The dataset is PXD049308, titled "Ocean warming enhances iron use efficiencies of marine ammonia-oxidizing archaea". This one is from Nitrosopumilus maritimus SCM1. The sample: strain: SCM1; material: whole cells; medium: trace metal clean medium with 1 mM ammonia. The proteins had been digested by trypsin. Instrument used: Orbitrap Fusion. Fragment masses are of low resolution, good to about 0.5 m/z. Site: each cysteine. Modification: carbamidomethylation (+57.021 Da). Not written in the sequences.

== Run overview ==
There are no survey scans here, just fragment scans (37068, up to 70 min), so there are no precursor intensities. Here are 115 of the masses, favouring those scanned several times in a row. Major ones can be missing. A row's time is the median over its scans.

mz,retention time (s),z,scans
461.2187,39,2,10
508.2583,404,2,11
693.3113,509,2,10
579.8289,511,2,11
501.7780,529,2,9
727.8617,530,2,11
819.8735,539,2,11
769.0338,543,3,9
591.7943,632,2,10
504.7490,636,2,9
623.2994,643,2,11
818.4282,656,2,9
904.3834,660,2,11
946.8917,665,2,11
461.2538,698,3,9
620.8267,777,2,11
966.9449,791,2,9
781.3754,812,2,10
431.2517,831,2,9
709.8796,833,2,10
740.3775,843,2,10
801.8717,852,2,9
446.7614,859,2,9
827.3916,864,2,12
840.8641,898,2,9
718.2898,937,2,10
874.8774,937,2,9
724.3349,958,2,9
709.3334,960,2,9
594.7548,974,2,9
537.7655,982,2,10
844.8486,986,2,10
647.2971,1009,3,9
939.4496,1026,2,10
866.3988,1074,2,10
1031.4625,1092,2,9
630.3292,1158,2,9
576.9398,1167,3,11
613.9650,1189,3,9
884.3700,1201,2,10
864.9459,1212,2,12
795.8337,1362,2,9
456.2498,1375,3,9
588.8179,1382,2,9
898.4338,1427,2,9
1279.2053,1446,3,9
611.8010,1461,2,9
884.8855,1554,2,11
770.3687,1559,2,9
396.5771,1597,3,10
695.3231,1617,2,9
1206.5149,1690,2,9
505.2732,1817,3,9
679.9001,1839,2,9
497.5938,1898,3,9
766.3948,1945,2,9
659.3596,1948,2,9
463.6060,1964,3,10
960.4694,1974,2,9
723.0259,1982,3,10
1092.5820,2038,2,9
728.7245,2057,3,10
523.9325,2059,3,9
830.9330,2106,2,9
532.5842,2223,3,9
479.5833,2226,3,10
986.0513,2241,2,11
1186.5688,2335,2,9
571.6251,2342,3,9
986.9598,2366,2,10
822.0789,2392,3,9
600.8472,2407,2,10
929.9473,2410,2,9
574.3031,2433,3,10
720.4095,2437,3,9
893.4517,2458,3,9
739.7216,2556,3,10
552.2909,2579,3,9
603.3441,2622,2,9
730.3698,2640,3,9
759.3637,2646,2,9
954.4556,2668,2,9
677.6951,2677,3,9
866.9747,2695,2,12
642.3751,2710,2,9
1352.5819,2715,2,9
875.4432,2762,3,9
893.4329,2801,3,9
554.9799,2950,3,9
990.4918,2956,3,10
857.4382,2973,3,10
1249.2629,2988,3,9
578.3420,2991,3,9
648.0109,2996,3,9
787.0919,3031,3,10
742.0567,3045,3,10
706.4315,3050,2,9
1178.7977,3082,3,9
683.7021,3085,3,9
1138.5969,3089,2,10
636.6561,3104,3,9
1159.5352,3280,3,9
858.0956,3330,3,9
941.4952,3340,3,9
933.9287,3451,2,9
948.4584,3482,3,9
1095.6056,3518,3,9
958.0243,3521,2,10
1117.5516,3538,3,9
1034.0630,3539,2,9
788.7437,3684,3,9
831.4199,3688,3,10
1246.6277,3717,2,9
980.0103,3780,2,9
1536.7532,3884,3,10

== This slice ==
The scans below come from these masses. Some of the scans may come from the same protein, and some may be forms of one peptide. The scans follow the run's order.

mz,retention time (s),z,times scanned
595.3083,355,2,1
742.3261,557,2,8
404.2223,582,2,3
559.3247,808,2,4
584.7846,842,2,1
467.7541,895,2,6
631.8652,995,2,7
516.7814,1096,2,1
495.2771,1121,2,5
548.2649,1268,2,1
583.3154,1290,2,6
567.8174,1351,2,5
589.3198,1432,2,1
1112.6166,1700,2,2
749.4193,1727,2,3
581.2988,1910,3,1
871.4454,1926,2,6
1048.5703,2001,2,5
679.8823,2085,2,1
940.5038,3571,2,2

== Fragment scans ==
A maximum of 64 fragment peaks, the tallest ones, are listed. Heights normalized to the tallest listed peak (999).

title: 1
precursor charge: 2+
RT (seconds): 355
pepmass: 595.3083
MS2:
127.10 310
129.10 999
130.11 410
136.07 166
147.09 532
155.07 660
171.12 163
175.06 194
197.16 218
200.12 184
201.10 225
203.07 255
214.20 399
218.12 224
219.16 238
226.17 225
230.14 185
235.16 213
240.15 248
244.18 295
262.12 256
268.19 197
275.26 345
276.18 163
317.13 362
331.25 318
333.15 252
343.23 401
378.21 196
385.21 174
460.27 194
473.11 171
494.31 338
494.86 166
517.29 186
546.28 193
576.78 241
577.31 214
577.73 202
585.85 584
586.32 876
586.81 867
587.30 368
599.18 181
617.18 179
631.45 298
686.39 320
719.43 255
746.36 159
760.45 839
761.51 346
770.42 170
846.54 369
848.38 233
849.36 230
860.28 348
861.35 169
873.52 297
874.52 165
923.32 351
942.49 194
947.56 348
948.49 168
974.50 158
Ions assigned: 147.09 is y1+, 275.26 is y2+, 631.45 is y5+, 760.45 is y6+, 873.52 is y7+, 494.31 is y8++, 203.07 is b2+, 317.13 is b3+, 129.10 is y1-H2O+, 175.06 is a2+, 586.32 is precursor-H2O++, 761.51 is y6+ M+1, 874.52 is y7+ M+1
Proposed peptide: SDNIEEQVKK (0.99)
From: indole-3-glycerol-phosphate synthase (Nmar_0914, A9A299)

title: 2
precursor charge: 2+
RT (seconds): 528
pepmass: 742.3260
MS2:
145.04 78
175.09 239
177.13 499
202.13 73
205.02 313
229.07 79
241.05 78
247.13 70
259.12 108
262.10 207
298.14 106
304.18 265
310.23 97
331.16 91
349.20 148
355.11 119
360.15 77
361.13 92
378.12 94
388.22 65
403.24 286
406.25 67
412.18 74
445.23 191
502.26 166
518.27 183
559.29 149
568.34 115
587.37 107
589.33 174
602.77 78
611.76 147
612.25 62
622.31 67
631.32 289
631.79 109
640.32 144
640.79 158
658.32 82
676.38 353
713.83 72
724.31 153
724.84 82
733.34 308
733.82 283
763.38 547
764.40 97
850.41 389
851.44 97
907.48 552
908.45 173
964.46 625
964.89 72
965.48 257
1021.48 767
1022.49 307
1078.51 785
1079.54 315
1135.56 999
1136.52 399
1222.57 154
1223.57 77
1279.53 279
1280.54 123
Ions assigned: 175.09 is y1+, 304.18 is y2+, 403.24 is y3+, 518.27 is y4+, 589.33 is y5+, 676.38 is y6+, 763.38 is y7+, 850.41 is y8+, 907.48 is y9+, 964.46 is y10+, 1021.48 is y11+, 1078.51 is y12+, 1135.56 is y13+, 568.34 is y13++, 1222.57 is y14+, 611.76 is y14++, 1279.53 is y15+, 640.32 is y15++, 713.83 is y16++, 205.02 is b2+, 262.10 is b3+, 349.20 is b4+, 406.25 is b5+, 658.32 is y6-H2O+, 602.77 is y14-H2O++, 631.32 is y15-H2O++, 331.16 is b4-H2O+, 388.22 is b5-H2O+, 445.23 is b6-H2O+, 502.26 is b7-H2O+, 559.29 is b8-H2O+, 177.13 is a2+, 378.12 is a5+, 733.34 is precursor-H2O++, 764.40 is y7+ M+1, 851.44 is y8+ M+1, 908.45 is y9+ M+1, 1022.49 is y11+ M+1, 1079.54 is y12+ M+1, 1136.52 is y13+ M+1, 1223.57 is y14+ M+1, 1280.54 is y15+ M+1
Proposed peptide: GFGSGGGGGSSSADVER (0.99)
From: Uncharacterized protein (Nmar_1501, A9A4U3)

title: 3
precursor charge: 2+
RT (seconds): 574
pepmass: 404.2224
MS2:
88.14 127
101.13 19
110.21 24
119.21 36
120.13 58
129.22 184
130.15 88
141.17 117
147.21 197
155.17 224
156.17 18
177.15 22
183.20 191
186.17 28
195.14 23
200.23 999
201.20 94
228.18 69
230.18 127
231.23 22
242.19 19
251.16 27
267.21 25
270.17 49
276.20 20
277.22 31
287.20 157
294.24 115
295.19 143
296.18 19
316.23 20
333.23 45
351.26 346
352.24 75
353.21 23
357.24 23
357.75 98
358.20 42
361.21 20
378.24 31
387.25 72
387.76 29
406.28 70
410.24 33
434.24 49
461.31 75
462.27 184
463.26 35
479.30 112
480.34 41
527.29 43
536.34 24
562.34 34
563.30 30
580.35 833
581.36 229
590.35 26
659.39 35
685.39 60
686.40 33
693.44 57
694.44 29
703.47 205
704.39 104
Ions assigned: 147.21 is y1+, 294.24 is y2+, 351.26 is y3+, 479.30 is y4+, 580.35 is y5+, 693.44 is y6+, 228.18 is b2+, 129.22 is y1-H2O+, 276.20 is y2-H2O+, 277.22 is y2-NH3+, 333.23 is y3-H2O+, 461.31 is y4-H2O+, 462.27 is y4-NH3+, 562.34 is y5-H2O+, 200.23 is a2+, 120.13 is F immonium, 352.24 is y3+ M+1, 463.26 is y4-NH3+ M+1, 480.34 is y4+ M+1, 581.36 is y5+ M+1, 694.44 is y6+ M+1
Proposed peptide: NITQGFK (0.99)
From: Glutamate dehydrogenase (Nmar_1312, A9A2G9)

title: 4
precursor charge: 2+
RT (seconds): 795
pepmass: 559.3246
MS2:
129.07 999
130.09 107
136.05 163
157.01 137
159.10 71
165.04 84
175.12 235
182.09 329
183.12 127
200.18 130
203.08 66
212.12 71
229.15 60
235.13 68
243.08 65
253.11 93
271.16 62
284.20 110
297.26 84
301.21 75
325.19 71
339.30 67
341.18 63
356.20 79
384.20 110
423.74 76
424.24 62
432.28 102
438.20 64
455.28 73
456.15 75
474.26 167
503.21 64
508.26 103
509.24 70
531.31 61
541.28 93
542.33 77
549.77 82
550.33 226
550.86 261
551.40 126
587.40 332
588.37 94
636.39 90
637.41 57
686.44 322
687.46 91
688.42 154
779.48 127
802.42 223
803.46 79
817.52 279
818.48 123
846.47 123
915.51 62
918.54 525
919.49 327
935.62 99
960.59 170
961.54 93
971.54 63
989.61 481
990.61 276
Ions assigned: 175.12 is y1+, 474.26 is y4+, 587.40 is y5+, 686.44 is y6+, 817.52 is y7+, 918.54 is y8+, 989.61 is y9+, 200.18 is b2+, 301.21 is b3+, 432.28 is b4+, 531.31 is b5+, 971.54 is y9-H2O+, 182.09 is b2-H2O+, 284.20 is b3-NH3+, 915.51 is a9+, 550.33 is precursor-H2O++, 588.37 is y5+ M+1, 687.46 is y6+ M+1, 818.48 is y7+ M+1, 919.49 is y8+ M+1, 990.61 is y9+ M+1
Proposed peptide: KATMVLAVER (0.99)
From: Glutamate dehydrogenase (Nmar_1312, A9A2G9)

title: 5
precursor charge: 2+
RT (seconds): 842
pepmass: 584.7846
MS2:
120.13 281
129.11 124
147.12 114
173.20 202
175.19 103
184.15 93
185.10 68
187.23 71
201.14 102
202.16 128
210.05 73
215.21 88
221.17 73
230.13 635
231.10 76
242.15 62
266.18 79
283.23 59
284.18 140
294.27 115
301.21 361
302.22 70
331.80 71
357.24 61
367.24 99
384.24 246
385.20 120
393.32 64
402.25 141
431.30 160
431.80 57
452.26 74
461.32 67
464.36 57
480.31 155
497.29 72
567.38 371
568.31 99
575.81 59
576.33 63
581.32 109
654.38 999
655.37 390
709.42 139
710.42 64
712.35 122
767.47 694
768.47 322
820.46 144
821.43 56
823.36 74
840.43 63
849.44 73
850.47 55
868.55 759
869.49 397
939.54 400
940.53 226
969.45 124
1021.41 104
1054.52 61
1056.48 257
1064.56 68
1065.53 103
Ions assigned: 175.19 is y1+, 393.32 is y3+, 480.31 is y4+, 567.38 is y5+, 654.38 is y6+, 767.47 is y7+, 868.55 is y8+, 939.54 is y9+, 1054.52 is y10+, 230.13 is b2+, 301.21 is b3+, 402.25 is b4+, 461.32 is y9-H2O++, 283.23 is b3-H2O+, 284.18 is b3-NH3+, 384.24 is b4-H2O+, 497.29 is b5-H2O+, 202.16 is a2+, 575.81 is precursor-H2O++, 120.13 is F immonium, 568.31 is y5+ M+1, 655.37 is y6+ M+1, 768.47 is y7+ M+1, 869.49 is y8+ M+1, 940.53 is y9+ M+1
Proposed peptide: NDATLSSSAFR (0.99)
From: GTP cyclohydrolase 1 (folE, A9A529)

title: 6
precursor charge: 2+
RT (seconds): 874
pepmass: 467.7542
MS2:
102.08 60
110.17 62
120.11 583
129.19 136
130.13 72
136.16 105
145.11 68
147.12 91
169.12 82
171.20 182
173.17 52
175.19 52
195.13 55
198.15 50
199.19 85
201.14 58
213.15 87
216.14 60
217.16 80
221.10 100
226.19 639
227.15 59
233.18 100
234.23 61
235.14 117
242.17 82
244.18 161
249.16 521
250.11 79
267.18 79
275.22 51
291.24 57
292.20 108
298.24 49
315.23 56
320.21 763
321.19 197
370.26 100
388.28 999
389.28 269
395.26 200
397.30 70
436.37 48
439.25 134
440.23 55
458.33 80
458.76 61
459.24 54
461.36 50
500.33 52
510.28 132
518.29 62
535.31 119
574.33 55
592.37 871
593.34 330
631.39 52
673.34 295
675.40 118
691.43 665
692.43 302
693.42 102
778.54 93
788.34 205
Ions assigned: 147.12 is y1+, 234.23 is y2+, 291.24 is y3+, 388.28 is y4+, 535.31 is y5+, 592.37 is y6+, 691.43 is y7+, 439.25 is y9++, 145.11 is b2+, 244.18 is b3+, 788.34 is b9+, 129.19 is y1-H2O+, 217.16 is y2-NH3+, 370.26 is y4-H2O+, 518.29 is y5-NH3+, 574.33 is y6-H2O+, 226.19 is b3-H2O+, 315.23 is a4+, 458.76 is precursor-H2O++, 120.11 is F immonium, 389.28 is y4+ M+1, 593.34 is y6+ M+1, 692.43 is y7+ M+1
Proposed peptide: GSVVGFPGSK (0.99)
From: Glutamate dehydrogenase (Nmar_1312, A9A2G9)

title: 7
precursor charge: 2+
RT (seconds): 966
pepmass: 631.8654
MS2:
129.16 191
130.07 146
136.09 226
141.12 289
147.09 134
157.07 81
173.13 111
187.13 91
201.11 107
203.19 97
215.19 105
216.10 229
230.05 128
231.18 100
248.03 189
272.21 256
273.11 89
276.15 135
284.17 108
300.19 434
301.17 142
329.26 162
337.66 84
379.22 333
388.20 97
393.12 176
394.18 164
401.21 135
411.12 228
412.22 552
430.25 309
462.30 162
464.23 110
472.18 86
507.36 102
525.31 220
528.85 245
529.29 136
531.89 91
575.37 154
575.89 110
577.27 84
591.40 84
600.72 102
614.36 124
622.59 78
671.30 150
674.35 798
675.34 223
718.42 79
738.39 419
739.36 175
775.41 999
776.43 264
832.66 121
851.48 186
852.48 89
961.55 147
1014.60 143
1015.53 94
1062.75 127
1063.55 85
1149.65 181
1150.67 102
Ions assigned: 147.09 is y1+, 248.03 is y2+, 462.30 is y4+, 575.37 is y5+, 329.26 is b3+, 430.25 is b4+, 129.16 is y1-H2O+, 412.22 is b4-H2O+, 671.30 is b6-NH3+, 622.59 is precursor-H2O++
Proposed peptide: KISTEELLTTK (0.98)
From: Glutamate dehydrogenase (Nmar_1312, A9A2G9)

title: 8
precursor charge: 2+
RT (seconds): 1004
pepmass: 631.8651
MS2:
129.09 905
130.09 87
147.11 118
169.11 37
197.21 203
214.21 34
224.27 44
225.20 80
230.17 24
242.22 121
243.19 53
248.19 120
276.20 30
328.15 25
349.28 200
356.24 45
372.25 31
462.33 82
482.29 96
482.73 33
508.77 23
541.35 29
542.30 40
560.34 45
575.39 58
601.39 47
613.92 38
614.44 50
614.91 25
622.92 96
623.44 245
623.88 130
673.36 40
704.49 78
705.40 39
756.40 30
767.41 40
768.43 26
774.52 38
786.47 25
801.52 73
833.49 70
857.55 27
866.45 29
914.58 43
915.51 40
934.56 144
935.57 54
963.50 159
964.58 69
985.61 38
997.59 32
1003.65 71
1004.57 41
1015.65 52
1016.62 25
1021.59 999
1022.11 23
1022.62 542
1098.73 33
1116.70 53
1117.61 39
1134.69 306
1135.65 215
Same precursor as scan 7. Shared peaks include that scan's y1+, y2+, y4+ and y5+.
Ions assigned: 147.11 is y1+, 248.19 is y2+, 349.28 is y3+, 462.33 is y4+, 575.39 is y5+, 704.49 is y6+, 833.49 is y7+, 934.56 is y8+, 1021.59 is y9+, 1134.69 is y10+, 242.22 is b2+, 801.52 is b7+, 914.58 is b8+, 1015.65 is b9+, 129.09 is y1-H2O+, 230.17 is y2-H2O+, 1003.65 is y9-H2O+, 224.27 is b2-H2O+, 225.20 is b2-NH3+, 541.35 is b5-H2O+, 542.30 is b5-NH3+, 997.59 is b9-H2O+, 1098.73 is b10-H2O+, 214.21 is a2+, 622.92 is precursor-H2O++, 705.40 is y6+ M+1, 935.57 is y8+ M+1, 1016.62 is b9+ M+1, 1135.65 is y10+ M+1
Proposed peptide: KISTEELLTTK (0.99)
From: Glutamate dehydrogenase (Nmar_1312, A9A2G9)

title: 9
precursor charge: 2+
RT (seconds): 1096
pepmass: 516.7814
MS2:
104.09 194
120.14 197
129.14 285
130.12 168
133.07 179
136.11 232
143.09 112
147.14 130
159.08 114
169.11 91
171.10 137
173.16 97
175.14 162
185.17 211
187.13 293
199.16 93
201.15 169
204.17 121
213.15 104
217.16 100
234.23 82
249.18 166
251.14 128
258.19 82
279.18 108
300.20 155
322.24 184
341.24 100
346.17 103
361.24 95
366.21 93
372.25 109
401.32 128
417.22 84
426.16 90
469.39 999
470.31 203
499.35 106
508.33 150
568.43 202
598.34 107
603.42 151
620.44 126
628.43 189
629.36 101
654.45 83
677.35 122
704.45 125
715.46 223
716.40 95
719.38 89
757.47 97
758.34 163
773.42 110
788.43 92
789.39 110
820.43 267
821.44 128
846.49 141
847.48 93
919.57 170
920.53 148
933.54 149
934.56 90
Ions assigned: 147.14 is y1+, 372.25 is y3+, 469.39 is y4+, 568.43 is y5+, 715.46 is y6+, 846.49 is y7+, 933.54 is y8+, 187.13 is b2+, 758.34 is b7+, 129.14 is y1-H2O+, 258.19 is y2-NH3+, 169.11 is b2-H2O+, 300.20 is b3-H2O+, 159.08 is a2+, 104.09 is M immonium, 120.14 is F immonium, 470.31 is y4+ M+1, 716.40 is y6+ M+1, 847.48 is y7+ M+1, 934.56 is y8+ M+1
Proposed peptide: VSMFVPPQK (0.99)
From: Restriction modification system DNA specificity domain (Nmar_0607, A9A374)

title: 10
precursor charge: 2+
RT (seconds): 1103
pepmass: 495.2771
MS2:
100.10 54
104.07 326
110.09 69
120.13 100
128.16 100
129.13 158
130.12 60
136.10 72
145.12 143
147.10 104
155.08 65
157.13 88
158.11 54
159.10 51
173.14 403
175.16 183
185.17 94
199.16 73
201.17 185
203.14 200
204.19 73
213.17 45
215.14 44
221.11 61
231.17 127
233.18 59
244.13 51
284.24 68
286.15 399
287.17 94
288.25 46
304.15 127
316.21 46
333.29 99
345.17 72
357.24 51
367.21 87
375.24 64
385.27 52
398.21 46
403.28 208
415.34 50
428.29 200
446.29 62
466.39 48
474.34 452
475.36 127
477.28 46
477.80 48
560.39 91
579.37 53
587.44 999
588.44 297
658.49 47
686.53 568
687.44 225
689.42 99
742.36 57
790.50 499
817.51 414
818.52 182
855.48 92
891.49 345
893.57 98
Compared with scan 4, the neutral mass is about 128.10 Da lighter. Shared peaks include scan 4's y1+, y4+, y5+, y6+ and y7+. Shifted by that mass: that scan's b3+ to 173.14 (b2+ here).
Ions assigned: 175.16 is y1+, 474.34 is y4+, 587.44 is y5+, 686.53 is y6+, 817.51 is y7+, 173.14 is b2+, 157.13 is y1-H2O+, 155.08 is b2-H2O+, 286.15 is b3-H2O+, 145.12 is a2+, 375.24 is a4+, 658.49 is a7+, 304.15 is b3+ or y2+, 403.28 is y3+ or b4+, 104.07 is M immonium, 475.36 is y4+ M+1, 588.44 is y5+ M+1, 687.44 is y6+ M+1, 818.52 is y7+ M+1
Proposed peptide: ATMVLAVER (0.99)
From: Glutamate dehydrogenase (Nmar_1312, A9A2G9)

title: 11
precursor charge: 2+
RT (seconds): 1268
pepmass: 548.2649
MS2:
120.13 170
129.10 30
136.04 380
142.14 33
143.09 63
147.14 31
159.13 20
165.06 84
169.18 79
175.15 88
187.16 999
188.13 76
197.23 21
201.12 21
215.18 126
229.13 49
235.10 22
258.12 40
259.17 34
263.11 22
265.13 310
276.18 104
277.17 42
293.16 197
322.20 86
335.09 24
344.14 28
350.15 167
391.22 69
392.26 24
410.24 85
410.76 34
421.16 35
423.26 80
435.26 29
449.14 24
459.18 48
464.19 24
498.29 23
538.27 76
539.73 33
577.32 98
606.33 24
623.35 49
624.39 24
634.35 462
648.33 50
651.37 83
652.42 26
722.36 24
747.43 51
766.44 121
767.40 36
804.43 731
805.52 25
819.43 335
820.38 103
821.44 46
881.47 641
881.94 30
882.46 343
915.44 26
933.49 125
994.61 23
Ions assigned: 147.14 is y1+, 276.18 is y2+, 423.26 is y3+, 538.27 is y4+, 651.37 is y5+, 766.44 is y6+, 881.47 is y7+, 994.61 is y8+, 215.18 is b2+, 129.10 is y1-H2O+, 258.12 is y2-H2O+, 634.35 is y5-NH3+, 197.23 is b2-H2O+, 187.16 is a2+, 120.13 is F immonium, 652.42 is y5+ M+1, 767.40 is y6+ M+1
Proposed peptide: TIDDIDFEK (0.99)
From: Phosphoribosyl-AMP cyclohydrolase (hisI, A9A5W9)

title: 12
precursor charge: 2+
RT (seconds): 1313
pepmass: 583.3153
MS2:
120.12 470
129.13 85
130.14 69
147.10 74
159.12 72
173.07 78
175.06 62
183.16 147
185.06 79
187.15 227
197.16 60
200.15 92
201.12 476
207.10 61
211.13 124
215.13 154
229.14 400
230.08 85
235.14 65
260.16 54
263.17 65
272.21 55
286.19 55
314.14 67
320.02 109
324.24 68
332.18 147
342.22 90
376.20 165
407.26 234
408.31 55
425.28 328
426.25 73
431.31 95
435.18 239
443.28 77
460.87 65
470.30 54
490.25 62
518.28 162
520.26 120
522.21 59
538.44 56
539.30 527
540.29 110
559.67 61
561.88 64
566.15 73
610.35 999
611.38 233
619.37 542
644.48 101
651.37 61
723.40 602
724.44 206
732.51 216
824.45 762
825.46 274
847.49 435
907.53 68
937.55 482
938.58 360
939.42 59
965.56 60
Ions assigned: 175.06 is y1+, 376.20 is y3+, 539.30 is y4+, 610.35 is y5+, 723.40 is y6+, 824.45 is y7+, 937.55 is y8+, 229.14 is b2+, 342.22 is b3+, 443.28 is b4+, 272.21 is y2-NH3+, 522.21 is y4-NH3+, 211.13 is b2-H2O+, 324.24 is b3-H2O+, 425.28 is b4-H2O+, 538.44 is b5-H2O+, 201.12 is a2+, 314.14 is a3+, 540.29 is y4+ M+1, 611.38 is y5+ M+1, 724.44 is y6+ M+1, 825.46 is y7+ M+1, 938.58 is y8+ M+1
Proposed peptide: EVLTLAYSNR (0.99)
From: Phosphoribosyl-AMP cyclohydrolase (hisI, A9A5W9)

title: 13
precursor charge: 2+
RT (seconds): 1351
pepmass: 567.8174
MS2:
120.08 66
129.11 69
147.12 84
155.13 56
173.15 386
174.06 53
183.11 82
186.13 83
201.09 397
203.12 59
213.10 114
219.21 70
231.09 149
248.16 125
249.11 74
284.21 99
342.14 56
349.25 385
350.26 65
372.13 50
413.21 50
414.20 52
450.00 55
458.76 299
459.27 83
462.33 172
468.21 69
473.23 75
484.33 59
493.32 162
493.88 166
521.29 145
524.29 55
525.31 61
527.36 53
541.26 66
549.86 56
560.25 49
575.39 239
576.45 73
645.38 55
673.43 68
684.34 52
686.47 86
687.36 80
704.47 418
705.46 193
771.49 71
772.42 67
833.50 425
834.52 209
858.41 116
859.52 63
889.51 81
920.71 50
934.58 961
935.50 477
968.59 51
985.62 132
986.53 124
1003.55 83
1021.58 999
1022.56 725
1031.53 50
Relative to scan 8, the neutral mass is about 128.10 Da lighter. Recurring here: scan 8's y2+, y3+, y4+, y5+, y6+, y7+, y8+ and y9+. Shifted by that mass: that scan's b7+ to 673.43 (b6+ here).
Ions assigned: 147.12 is y1+, 248.16 is y2+, 349.25 is y3+, 462.33 is y4+, 575.39 is y5+, 704.47 is y6+, 833.50 is y7+, 934.58 is y8+, 1021.58 is y9+, 201.09 is b2+, 560.25 is b5+, 673.43 is b6+, 129.11 is y1-H2O+, 231.09 is y2-NH3+, 686.47 is y6-H2O+, 458.76 is y8-H2O++, 1003.55 is y9-H2O+, 183.11 is b2-H2O+, 284.21 is b3-H2O+, 413.21 is b4-H2O+, 414.20 is b4-NH3+, 173.15 is a2+, 645.38 is a6+, 350.26 is y3+ M+1, 576.45 is y5+ M+1, 705.46 is y6+ M+1, 834.52 is y7+ M+1, 935.50 is y8+ M+1, 1022.56 is y9+ M+1
Proposed peptide: ISTEELLTTK (0.99)
From: Glutamate dehydrogenase (Nmar_1312, A9A2G9)

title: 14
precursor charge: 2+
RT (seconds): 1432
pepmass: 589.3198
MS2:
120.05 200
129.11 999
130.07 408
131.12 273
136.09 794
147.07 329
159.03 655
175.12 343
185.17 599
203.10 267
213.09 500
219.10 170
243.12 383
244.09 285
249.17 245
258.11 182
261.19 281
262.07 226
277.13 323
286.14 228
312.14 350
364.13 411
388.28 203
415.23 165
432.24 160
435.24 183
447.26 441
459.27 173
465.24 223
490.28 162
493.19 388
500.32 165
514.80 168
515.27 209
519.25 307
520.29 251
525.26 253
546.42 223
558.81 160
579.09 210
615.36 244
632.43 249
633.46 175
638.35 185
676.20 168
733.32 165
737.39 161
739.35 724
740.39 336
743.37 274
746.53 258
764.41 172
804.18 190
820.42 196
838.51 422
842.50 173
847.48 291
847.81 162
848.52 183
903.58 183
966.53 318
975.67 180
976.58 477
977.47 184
Ions assigned: 147.07 is y1+, 432.24 is y4+, 519.25 is y5+, 632.43 is y6+, 975.67 is y9+, 203.10 is b2+, 546.42 is b5+, 746.53 is b7+, 129.11 is y1-H2O+, 615.36 is y6-NH3+, 185.17 is b2-H2O+, 175.12 is a2+, 415.23 is b4-H2O+ or y4-NH3+
Proposed peptide: TTETILSGIDK (0.99)
From: indole-3-glycerol-phosphate synthase (Nmar_0914, A9A299)

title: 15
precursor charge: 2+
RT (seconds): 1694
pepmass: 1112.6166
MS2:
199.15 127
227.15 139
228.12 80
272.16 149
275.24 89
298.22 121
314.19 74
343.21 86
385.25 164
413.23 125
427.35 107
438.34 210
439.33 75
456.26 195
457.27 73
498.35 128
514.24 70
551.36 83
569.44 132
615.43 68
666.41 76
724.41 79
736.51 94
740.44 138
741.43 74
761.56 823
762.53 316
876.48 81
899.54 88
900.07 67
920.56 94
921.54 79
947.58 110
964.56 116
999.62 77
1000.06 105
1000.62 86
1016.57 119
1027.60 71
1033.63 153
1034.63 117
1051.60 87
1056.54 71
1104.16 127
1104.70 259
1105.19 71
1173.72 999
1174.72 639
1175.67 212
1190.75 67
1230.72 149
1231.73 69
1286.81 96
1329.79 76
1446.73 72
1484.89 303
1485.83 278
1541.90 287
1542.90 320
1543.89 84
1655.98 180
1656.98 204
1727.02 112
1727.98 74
Ions assigned: 275.24 is y2+, 438.34 is y3+, 761.56 is y6+, 876.48 is y7+, 947.58 is y8+, 1173.72 is y10+, 1286.81 is y11+, 1484.89 is y13+, 1541.90 is y14+, 1655.98 is y15+, 1727.02 is y16+, 899.54 is y17++, 999.62 is y19++, 227.15 is b2+, 298.22 is b3+, 427.35 is b4+, 498.35 is b5+, 569.44 is b6+, 740.44 is b8+, 1051.60 is b11+, 666.41 is b7-NH3+, 920.56 is b10-H2O+, 1033.63 is b11-H2O+, 1446.73 is b15-NH3+, 1542.90 is b16-H2O+, 1656.98 is b17-NH3+, 199.15 is a2+, 551.36 is b6-H2O+ or y4+, 439.33 is y3+ M+1, 741.43 is b8+ M+1, 762.53 is y6+ M+1, 1174.72 is y10+ M+1, 1485.83 is y13+ M+1, 1543.89 is b16-H2O+ M+1, 1727.98 is y16+ M+1
Proposed peptide: IIAEAANGPTLPEADPIIYKK (0.99)
From: Glutamate dehydrogenase (Nmar_1312, A9A2G9)

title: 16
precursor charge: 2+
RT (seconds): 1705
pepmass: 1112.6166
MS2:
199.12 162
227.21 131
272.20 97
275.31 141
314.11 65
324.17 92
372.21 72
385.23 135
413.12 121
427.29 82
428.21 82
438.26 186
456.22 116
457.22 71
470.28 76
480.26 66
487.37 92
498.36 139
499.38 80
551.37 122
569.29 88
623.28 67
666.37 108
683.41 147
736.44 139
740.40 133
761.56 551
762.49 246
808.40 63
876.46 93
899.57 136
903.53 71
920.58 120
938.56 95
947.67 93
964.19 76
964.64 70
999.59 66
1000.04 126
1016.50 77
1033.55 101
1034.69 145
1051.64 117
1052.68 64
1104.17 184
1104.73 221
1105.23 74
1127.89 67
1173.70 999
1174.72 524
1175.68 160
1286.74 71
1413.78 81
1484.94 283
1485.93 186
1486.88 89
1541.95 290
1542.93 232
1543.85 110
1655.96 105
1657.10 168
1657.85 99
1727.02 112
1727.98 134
The same precursor as scan 15 and at about the same time. The peaks in common include scan 15's y10+, y11+, y13+, y14+, y15+, y16+, y17++ and y19++.
Ions assigned: 275.31 is y2+, 438.26 is y3+, 761.56 is y6+, 876.46 is y7+, 947.67 is y8+, 1173.70 is y10+, 1286.74 is y11+, 1484.94 is y13+, 1541.95 is y14+, 1655.96 is y15+, 1727.02 is y16+, 899.57 is y17++, 964.19 is y18++, 999.59 is y19++, 227.21 is b2+, 427.29 is b4+, 498.36 is b5+, 569.29 is b6+, 683.41 is b7+, 740.40 is b8+, 938.56 is b10+, 1051.64 is b11+, 480.26 is b5-H2O+, 666.37 is b7-NH3+, 920.58 is b10-H2O+, 1033.55 is b11-H2O+, 1034.69 is b11-NH3+, 199.12 is a2+, 470.28 is a5+, 551.37 is y4+ or b6-H2O+, 762.49 is y6+ M+1, 1052.68 is b11+ M+1, 1174.72 is y10+ M+1, 1485.93 is y13+ M+1, 1542.93 is y14+ M+1, 1727.98 is y16+ M+1
Proposed peptide: IIAEAANGPTLPEADPIIYKK (0.99)
From: Glutamate dehydrogenase (Nmar_1312, A9A2G9)

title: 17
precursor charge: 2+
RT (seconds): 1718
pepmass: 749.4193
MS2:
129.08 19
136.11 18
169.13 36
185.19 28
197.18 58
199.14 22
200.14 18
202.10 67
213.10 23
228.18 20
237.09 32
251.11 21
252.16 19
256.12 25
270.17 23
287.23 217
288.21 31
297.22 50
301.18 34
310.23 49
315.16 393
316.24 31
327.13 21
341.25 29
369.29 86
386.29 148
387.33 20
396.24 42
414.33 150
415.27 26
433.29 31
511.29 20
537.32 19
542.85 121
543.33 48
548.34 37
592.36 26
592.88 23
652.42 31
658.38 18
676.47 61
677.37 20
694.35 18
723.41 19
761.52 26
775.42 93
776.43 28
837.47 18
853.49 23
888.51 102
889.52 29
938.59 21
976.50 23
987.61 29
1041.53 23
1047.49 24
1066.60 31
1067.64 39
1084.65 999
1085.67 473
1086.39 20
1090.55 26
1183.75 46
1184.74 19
Ions assigned: 433.29 is y4+, 548.34 is y5+, 676.47 is y6+, 775.42 is y7+, 888.51 is y8+, 987.61 is y9+, 1084.65 is y10+, 542.85 is y10++, 1183.75 is y11+, 202.10 is b3+, 315.16 is b4+, 414.33 is b5+, 511.29 is b6+, 723.41 is b8+, 658.38 is y6-H2O+, 1066.60 is y10-H2O+, 1067.64 is y10-NH3+, 297.22 is b4-H2O+, 396.24 is b5-H2O+, 287.23 is a4+, 386.29 is a5+, 677.37 is y6+ M+1, 776.43 is y7+ M+1, 889.52 is y8+ M+1, 1085.67 is y10+ M+1, 1184.74 is y11+ M+1
Proposed peptide: SGGLVPVIVQDANTK (0.99)
From: Phosphoribosyl-AMP cyclohydrolase (hisI, A9A5W9)

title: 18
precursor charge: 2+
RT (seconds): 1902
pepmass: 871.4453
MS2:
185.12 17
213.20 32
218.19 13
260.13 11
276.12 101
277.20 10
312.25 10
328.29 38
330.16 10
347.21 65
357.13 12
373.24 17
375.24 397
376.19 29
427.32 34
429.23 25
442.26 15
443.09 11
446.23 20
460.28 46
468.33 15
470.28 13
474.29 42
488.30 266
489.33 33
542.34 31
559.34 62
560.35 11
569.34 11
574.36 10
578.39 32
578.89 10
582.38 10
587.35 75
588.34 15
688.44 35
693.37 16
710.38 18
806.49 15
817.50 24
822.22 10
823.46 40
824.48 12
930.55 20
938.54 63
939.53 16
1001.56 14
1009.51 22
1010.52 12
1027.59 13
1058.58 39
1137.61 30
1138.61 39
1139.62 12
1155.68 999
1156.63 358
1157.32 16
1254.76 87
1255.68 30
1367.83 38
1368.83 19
Ions assigned: 218.19 is y2+, 446.23 is y4+, 574.36 is y5+, 688.44 is y6+, 817.50 is y7+, 1058.58 is y10+, 1155.68 is y11+, 578.39 is y11++, 1254.76 is y12+, 1367.83 is y13+, 276.12 is b2+, 375.24 is b3+, 488.30 is b4+, 587.35 is b5+, 429.23 is y4-NH3+, 1137.61 is y11-H2O+, 1138.61 is y11-NH3+, 347.21 is a3+, 460.28 is a4+, 559.34 is a5+, 376.19 is b3+ M+1, 489.33 is b4+ M+1, 588.34 is b5+ M+1, 1139.62 is y11-NH3+ M+1, 1156.63 is y11+ M+1, 1255.68 is y12+ M+1, 1368.83 is y13+ M+1
Proposed peptide: CDVLVPGALENQIDAK (0.99)
From: Glutamate dehydrogenase (Nmar_1312, A9A2G9)

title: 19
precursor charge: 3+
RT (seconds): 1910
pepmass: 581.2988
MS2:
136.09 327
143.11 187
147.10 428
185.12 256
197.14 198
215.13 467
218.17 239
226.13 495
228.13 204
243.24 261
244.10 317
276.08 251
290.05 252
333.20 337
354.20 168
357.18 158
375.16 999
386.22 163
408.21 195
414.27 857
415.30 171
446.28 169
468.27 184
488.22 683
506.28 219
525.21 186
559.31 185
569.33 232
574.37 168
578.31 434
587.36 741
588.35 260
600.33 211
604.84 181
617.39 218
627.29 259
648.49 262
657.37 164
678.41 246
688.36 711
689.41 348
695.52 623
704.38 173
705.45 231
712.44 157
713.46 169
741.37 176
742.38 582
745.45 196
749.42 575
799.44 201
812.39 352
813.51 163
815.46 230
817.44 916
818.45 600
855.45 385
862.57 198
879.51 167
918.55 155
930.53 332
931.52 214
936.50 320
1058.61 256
The same neutral mass as scan 18, in a different charge state and at about the same time. Recurring here: that scan's b5+, y2+, y4+, y5+, y6+, y7+, y10+ and y11++.
Ions assigned: 147.10 is y1+, 218.17 is y2+, 333.20 is y3+, 446.28 is y4+, 574.37 is y5+, 688.36 is y6+, 817.44 is y7+, 930.53 is y8+, 1058.61 is y10+, 578.31 is y11++, 276.08 is b2+, 375.16 is b3+, 488.22 is b4+, 587.36 is b5+, 741.37 is b7+, 812.39 is b8+, 705.45 is b13++, 799.44 is y7-H2O+, 357.18 is b3-H2O+, 559.31 is a5+, 569.33 is b5-H2O+ or y11-H2O++, 588.35 is b5+ M+1, 689.41 is y6+ M+1, 813.51 is b8+ M+1, 818.45 is y7+ M+1, 931.52 is y8+ M+1
Proposed peptide: CDVLVPGALENQIDAK (0.99)
From: Glutamate dehydrogenase (Nmar_1312, A9A2G9)

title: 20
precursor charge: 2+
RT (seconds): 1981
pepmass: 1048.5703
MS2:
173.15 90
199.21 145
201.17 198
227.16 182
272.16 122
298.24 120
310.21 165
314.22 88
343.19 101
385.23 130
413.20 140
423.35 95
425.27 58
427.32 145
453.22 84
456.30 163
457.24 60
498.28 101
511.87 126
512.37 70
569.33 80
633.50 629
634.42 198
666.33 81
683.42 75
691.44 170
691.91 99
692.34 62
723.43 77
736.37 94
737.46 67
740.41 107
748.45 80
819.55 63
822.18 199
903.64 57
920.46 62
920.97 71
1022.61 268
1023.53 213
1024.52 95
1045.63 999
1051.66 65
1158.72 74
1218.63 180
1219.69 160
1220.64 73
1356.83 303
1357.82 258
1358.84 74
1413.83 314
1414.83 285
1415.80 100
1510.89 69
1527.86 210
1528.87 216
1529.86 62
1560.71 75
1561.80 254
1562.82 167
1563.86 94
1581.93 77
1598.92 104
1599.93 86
Against scan 15, this peptide measures about 128.09 Da lighter. Recurring here: that scan's b2+, b3+, b4+, b5+, b6+, b8+ and b11+. Shifted by that mass: scan 15's y3+ to 310.21 (y2+ here), y6+ to 633.50 (y5+ here), y7+ to 748.45 (y6+ here), y10+ to 1045.63 (y9+ here), y11+ to 1158.72 (y10+ here).
Ions assigned: 310.21 is y2+, 423.35 is y3+, 633.50 is y5+, 748.45 is y6+, 1045.63 is y9+, 1158.72 is y10+, 1356.83 is y12+, 1413.83 is y13+, 1527.86 is y14+, 1598.92 is y15+, 227.16 is b2+, 298.24 is b3+, 427.32 is b4+, 498.28 is b5+, 569.33 is b6+, 683.42 is b7+, 740.41 is b8+, 1051.66 is b11+, 1560.71 is b16+, 1510.89 is y14-NH3+, 1581.93 is y15-NH3+, 666.33 is b7-NH3+, 723.43 is b8-NH3+, 920.46 is b10-H2O+, 199.21 is a2+, 634.42 is y5+ M+1, 1357.82 is y12+ M+1, 1414.83 is y13+ M+1, 1528.87 is y14+ M+1, 1599.93 is y15+ M+1
Proposed peptide: IIAEAANGPTLPEADPIIYK (0.99)
From: Glutamate dehydrogenase (Nmar_1312, A9A2G9)

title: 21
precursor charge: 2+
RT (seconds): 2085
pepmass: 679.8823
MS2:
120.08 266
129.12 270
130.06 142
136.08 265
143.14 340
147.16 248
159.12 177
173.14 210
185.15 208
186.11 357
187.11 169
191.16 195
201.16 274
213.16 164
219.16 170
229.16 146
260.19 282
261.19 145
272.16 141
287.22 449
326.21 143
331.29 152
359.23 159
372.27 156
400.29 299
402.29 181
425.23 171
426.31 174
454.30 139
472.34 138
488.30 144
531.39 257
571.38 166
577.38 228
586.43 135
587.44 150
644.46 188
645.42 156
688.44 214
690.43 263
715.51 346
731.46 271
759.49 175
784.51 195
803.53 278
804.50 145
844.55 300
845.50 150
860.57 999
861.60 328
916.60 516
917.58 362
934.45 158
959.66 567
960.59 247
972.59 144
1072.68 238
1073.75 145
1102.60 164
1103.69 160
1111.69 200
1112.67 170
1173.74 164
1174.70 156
Ions assigned: 147.16 is y1+, 577.38 is y5+, 690.43 is y6+, 803.53 is y7+, 402.29 is y7++, 916.60 is y8+, 1102.60 is y10+, 1173.74 is y11+, 587.44 is y11++, 644.46 is y12++, 186.11 is b2+, 129.12 is y1-H2O+, 472.34 is y4-H2O+, 326.21 is b4-H2O+, 425.23 is b5-H2O+, 426.31 is b5-NH3+, 229.16 is a3+, 804.50 is y7+ M+1, 917.58 is y8+ M+1
Proposed peptide: ANASVLLISDIDK (0.99)
From: Probable cobyric acid synthase (cobQ, A9A602)

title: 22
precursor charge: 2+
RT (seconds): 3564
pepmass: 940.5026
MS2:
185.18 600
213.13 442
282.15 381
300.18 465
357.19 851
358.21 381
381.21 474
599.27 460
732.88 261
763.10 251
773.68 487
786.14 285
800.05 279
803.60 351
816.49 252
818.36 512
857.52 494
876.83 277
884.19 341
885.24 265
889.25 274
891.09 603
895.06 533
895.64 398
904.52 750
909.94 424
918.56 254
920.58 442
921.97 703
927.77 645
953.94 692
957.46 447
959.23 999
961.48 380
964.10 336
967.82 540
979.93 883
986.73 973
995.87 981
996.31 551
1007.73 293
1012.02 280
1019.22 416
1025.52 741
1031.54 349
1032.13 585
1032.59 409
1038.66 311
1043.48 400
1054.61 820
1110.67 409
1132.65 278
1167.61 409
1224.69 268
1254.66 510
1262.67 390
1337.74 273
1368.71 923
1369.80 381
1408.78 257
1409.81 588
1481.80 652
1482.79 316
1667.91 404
Ions assigned: 599.27 is y5+, 1054.61 is y9+, 1167.61 is y10+, 1254.66 is y11+, 1368.71 is y12+, 1481.80 is y13+, 1667.91 is y15+, 884.19 is y16++, 213.13 is b2+, 300.18 is b3+, 282.15 is b3-H2O+, 381.21 is b4-H2O+, 185.18 is a2+, 1369.80 is y12+ M+1, 1482.79 is y13+ M+1
Proposed peptide: IVSVLNSIDNLLSSYDK (0.99)
From: Restriction modification system DNA specificity domain (Nmar_0607, A9A374)

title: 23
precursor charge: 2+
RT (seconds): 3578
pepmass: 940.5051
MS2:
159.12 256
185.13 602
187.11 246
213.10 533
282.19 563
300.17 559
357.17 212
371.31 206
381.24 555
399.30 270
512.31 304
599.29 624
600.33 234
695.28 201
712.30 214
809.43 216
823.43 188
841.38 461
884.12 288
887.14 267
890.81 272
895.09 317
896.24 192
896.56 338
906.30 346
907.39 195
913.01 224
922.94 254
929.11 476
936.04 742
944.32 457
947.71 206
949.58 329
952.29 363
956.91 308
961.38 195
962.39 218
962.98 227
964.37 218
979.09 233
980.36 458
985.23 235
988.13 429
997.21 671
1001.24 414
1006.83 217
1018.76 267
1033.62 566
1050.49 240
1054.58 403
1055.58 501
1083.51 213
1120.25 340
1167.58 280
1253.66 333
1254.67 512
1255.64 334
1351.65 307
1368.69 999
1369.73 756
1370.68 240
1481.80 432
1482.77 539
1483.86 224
Same precursor as scan 22 and at about the same time. Recurring here: scan 22's b3+, y5+, y9+, y10+, y11+, y12+, y13+ and y16++.
Ions assigned: 599.29 is y5+, 712.30 is y6+, 1054.58 is y9+, 1167.58 is y10+, 1254.67 is y11+, 1368.69 is y12+, 1481.80 is y13+, 884.12 is y16++, 213.10 is b2+, 300.17 is b3+, 399.30 is b4+, 1055.58 is b10+, 282.19 is b3-H2O+, 381.24 is b4-H2O+, 809.43 is b8-NH3+, 185.13 is a2+, 371.31 is a4+, 512.31 is y4+ or b5+, 695.28 is y6-NH3+ or b7-H2O+, 600.33 is y5+ M+1, 1255.64 is y11+ M+1, 1369.73 is y12+ M+1
Proposed peptide: IVSVLNSIDNLLSSYDK (0.99)
From: Restriction modification system DNA specificity domain (Nmar_0607, A9A374)

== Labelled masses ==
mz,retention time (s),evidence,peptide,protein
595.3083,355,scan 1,SDNIEEQVKK,indole-3-glycerol-phosphate synthase (A9A299)
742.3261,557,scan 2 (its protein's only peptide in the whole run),GFGSGGGGGSSSADVER,Uncharacterized protein (A9A4U3) (rests on one peptide)
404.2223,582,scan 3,NITQGFK,Glutamate dehydrogenase (A9A2G9)
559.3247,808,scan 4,KATMVLAVER,Glutamate dehydrogenase (A9A2G9)
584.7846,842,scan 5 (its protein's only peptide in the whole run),NDATLSSSAFR,folE (rests on one peptide)
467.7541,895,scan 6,GSVVGFPGSK,Glutamate dehydrogenase (A9A2G9)
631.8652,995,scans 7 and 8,KISTEELLTTK,Glutamate dehydrogenase (A9A2G9)
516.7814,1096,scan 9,VSMFVPPQK,Restriction modification system DNA specificity domain (A9A374)
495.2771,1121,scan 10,ATMVLAVER,Glutamate dehydrogenase (A9A2G9)
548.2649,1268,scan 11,TIDDIDFEK,hisI
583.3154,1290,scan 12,EVLTLAYSNR,hisI
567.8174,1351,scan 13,ISTEELLTTK,Glutamate dehydrogenase (A9A2G9)
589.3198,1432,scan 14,TTETILSGIDK,indole-3-glycerol-phosphate synthase (A9A299)
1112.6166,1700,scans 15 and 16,IIAEAANGPTLPEADPIIYKK,Glutamate dehydrogenase (A9A2G9)
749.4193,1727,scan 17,SGGLVPVIVQDANTK,hisI
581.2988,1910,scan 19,CDVLVPGALENQIDAK,Glutamate dehydrogenase (A9A2G9)
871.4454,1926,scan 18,CDVLVPGALENQIDAK,Glutamate dehydrogenase (A9A2G9)
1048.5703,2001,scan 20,IIAEAANGPTLPEADPIIYK,Glutamate dehydrogenase (A9A2G9)
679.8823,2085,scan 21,ANASVLLISDIDK,cobQ
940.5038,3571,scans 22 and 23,IVSVLNSIDNLLSSYDK,Restriction modification system DNA specificity domain (A9A374)

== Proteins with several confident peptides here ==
- Scans 1 and 14: 2 peptides of indole-3-glycerol-phosphate synthase (Nmar_0914, A9A299). These scans cover residues 198-208 and 244-253 of its 258 residues.
- Scans 3, 4, 6, 7, 8, 10, 13, 15, 16, 18, 19 and 20: 9 peptides of Glutamate dehydrogenase (Nmar_1312, A9A2G9). These scans cover residues 274-310, 319-339, 382-388 and 403-412 of its 424 residues.
- Scans 9, 22 and 23: 2 peptides of Restriction modification system DNA specificity domain (Nmar_0607, A9A374). These scans cover residues 183-199 and 384-392 of its 438 residues.
- Scans 11, 12 and 17: 3 peptides of Phosphoribosyl-AMP cyclohydrolase (hisI, A9A5W9). These scans cover residues 4-37 of its 108 residues.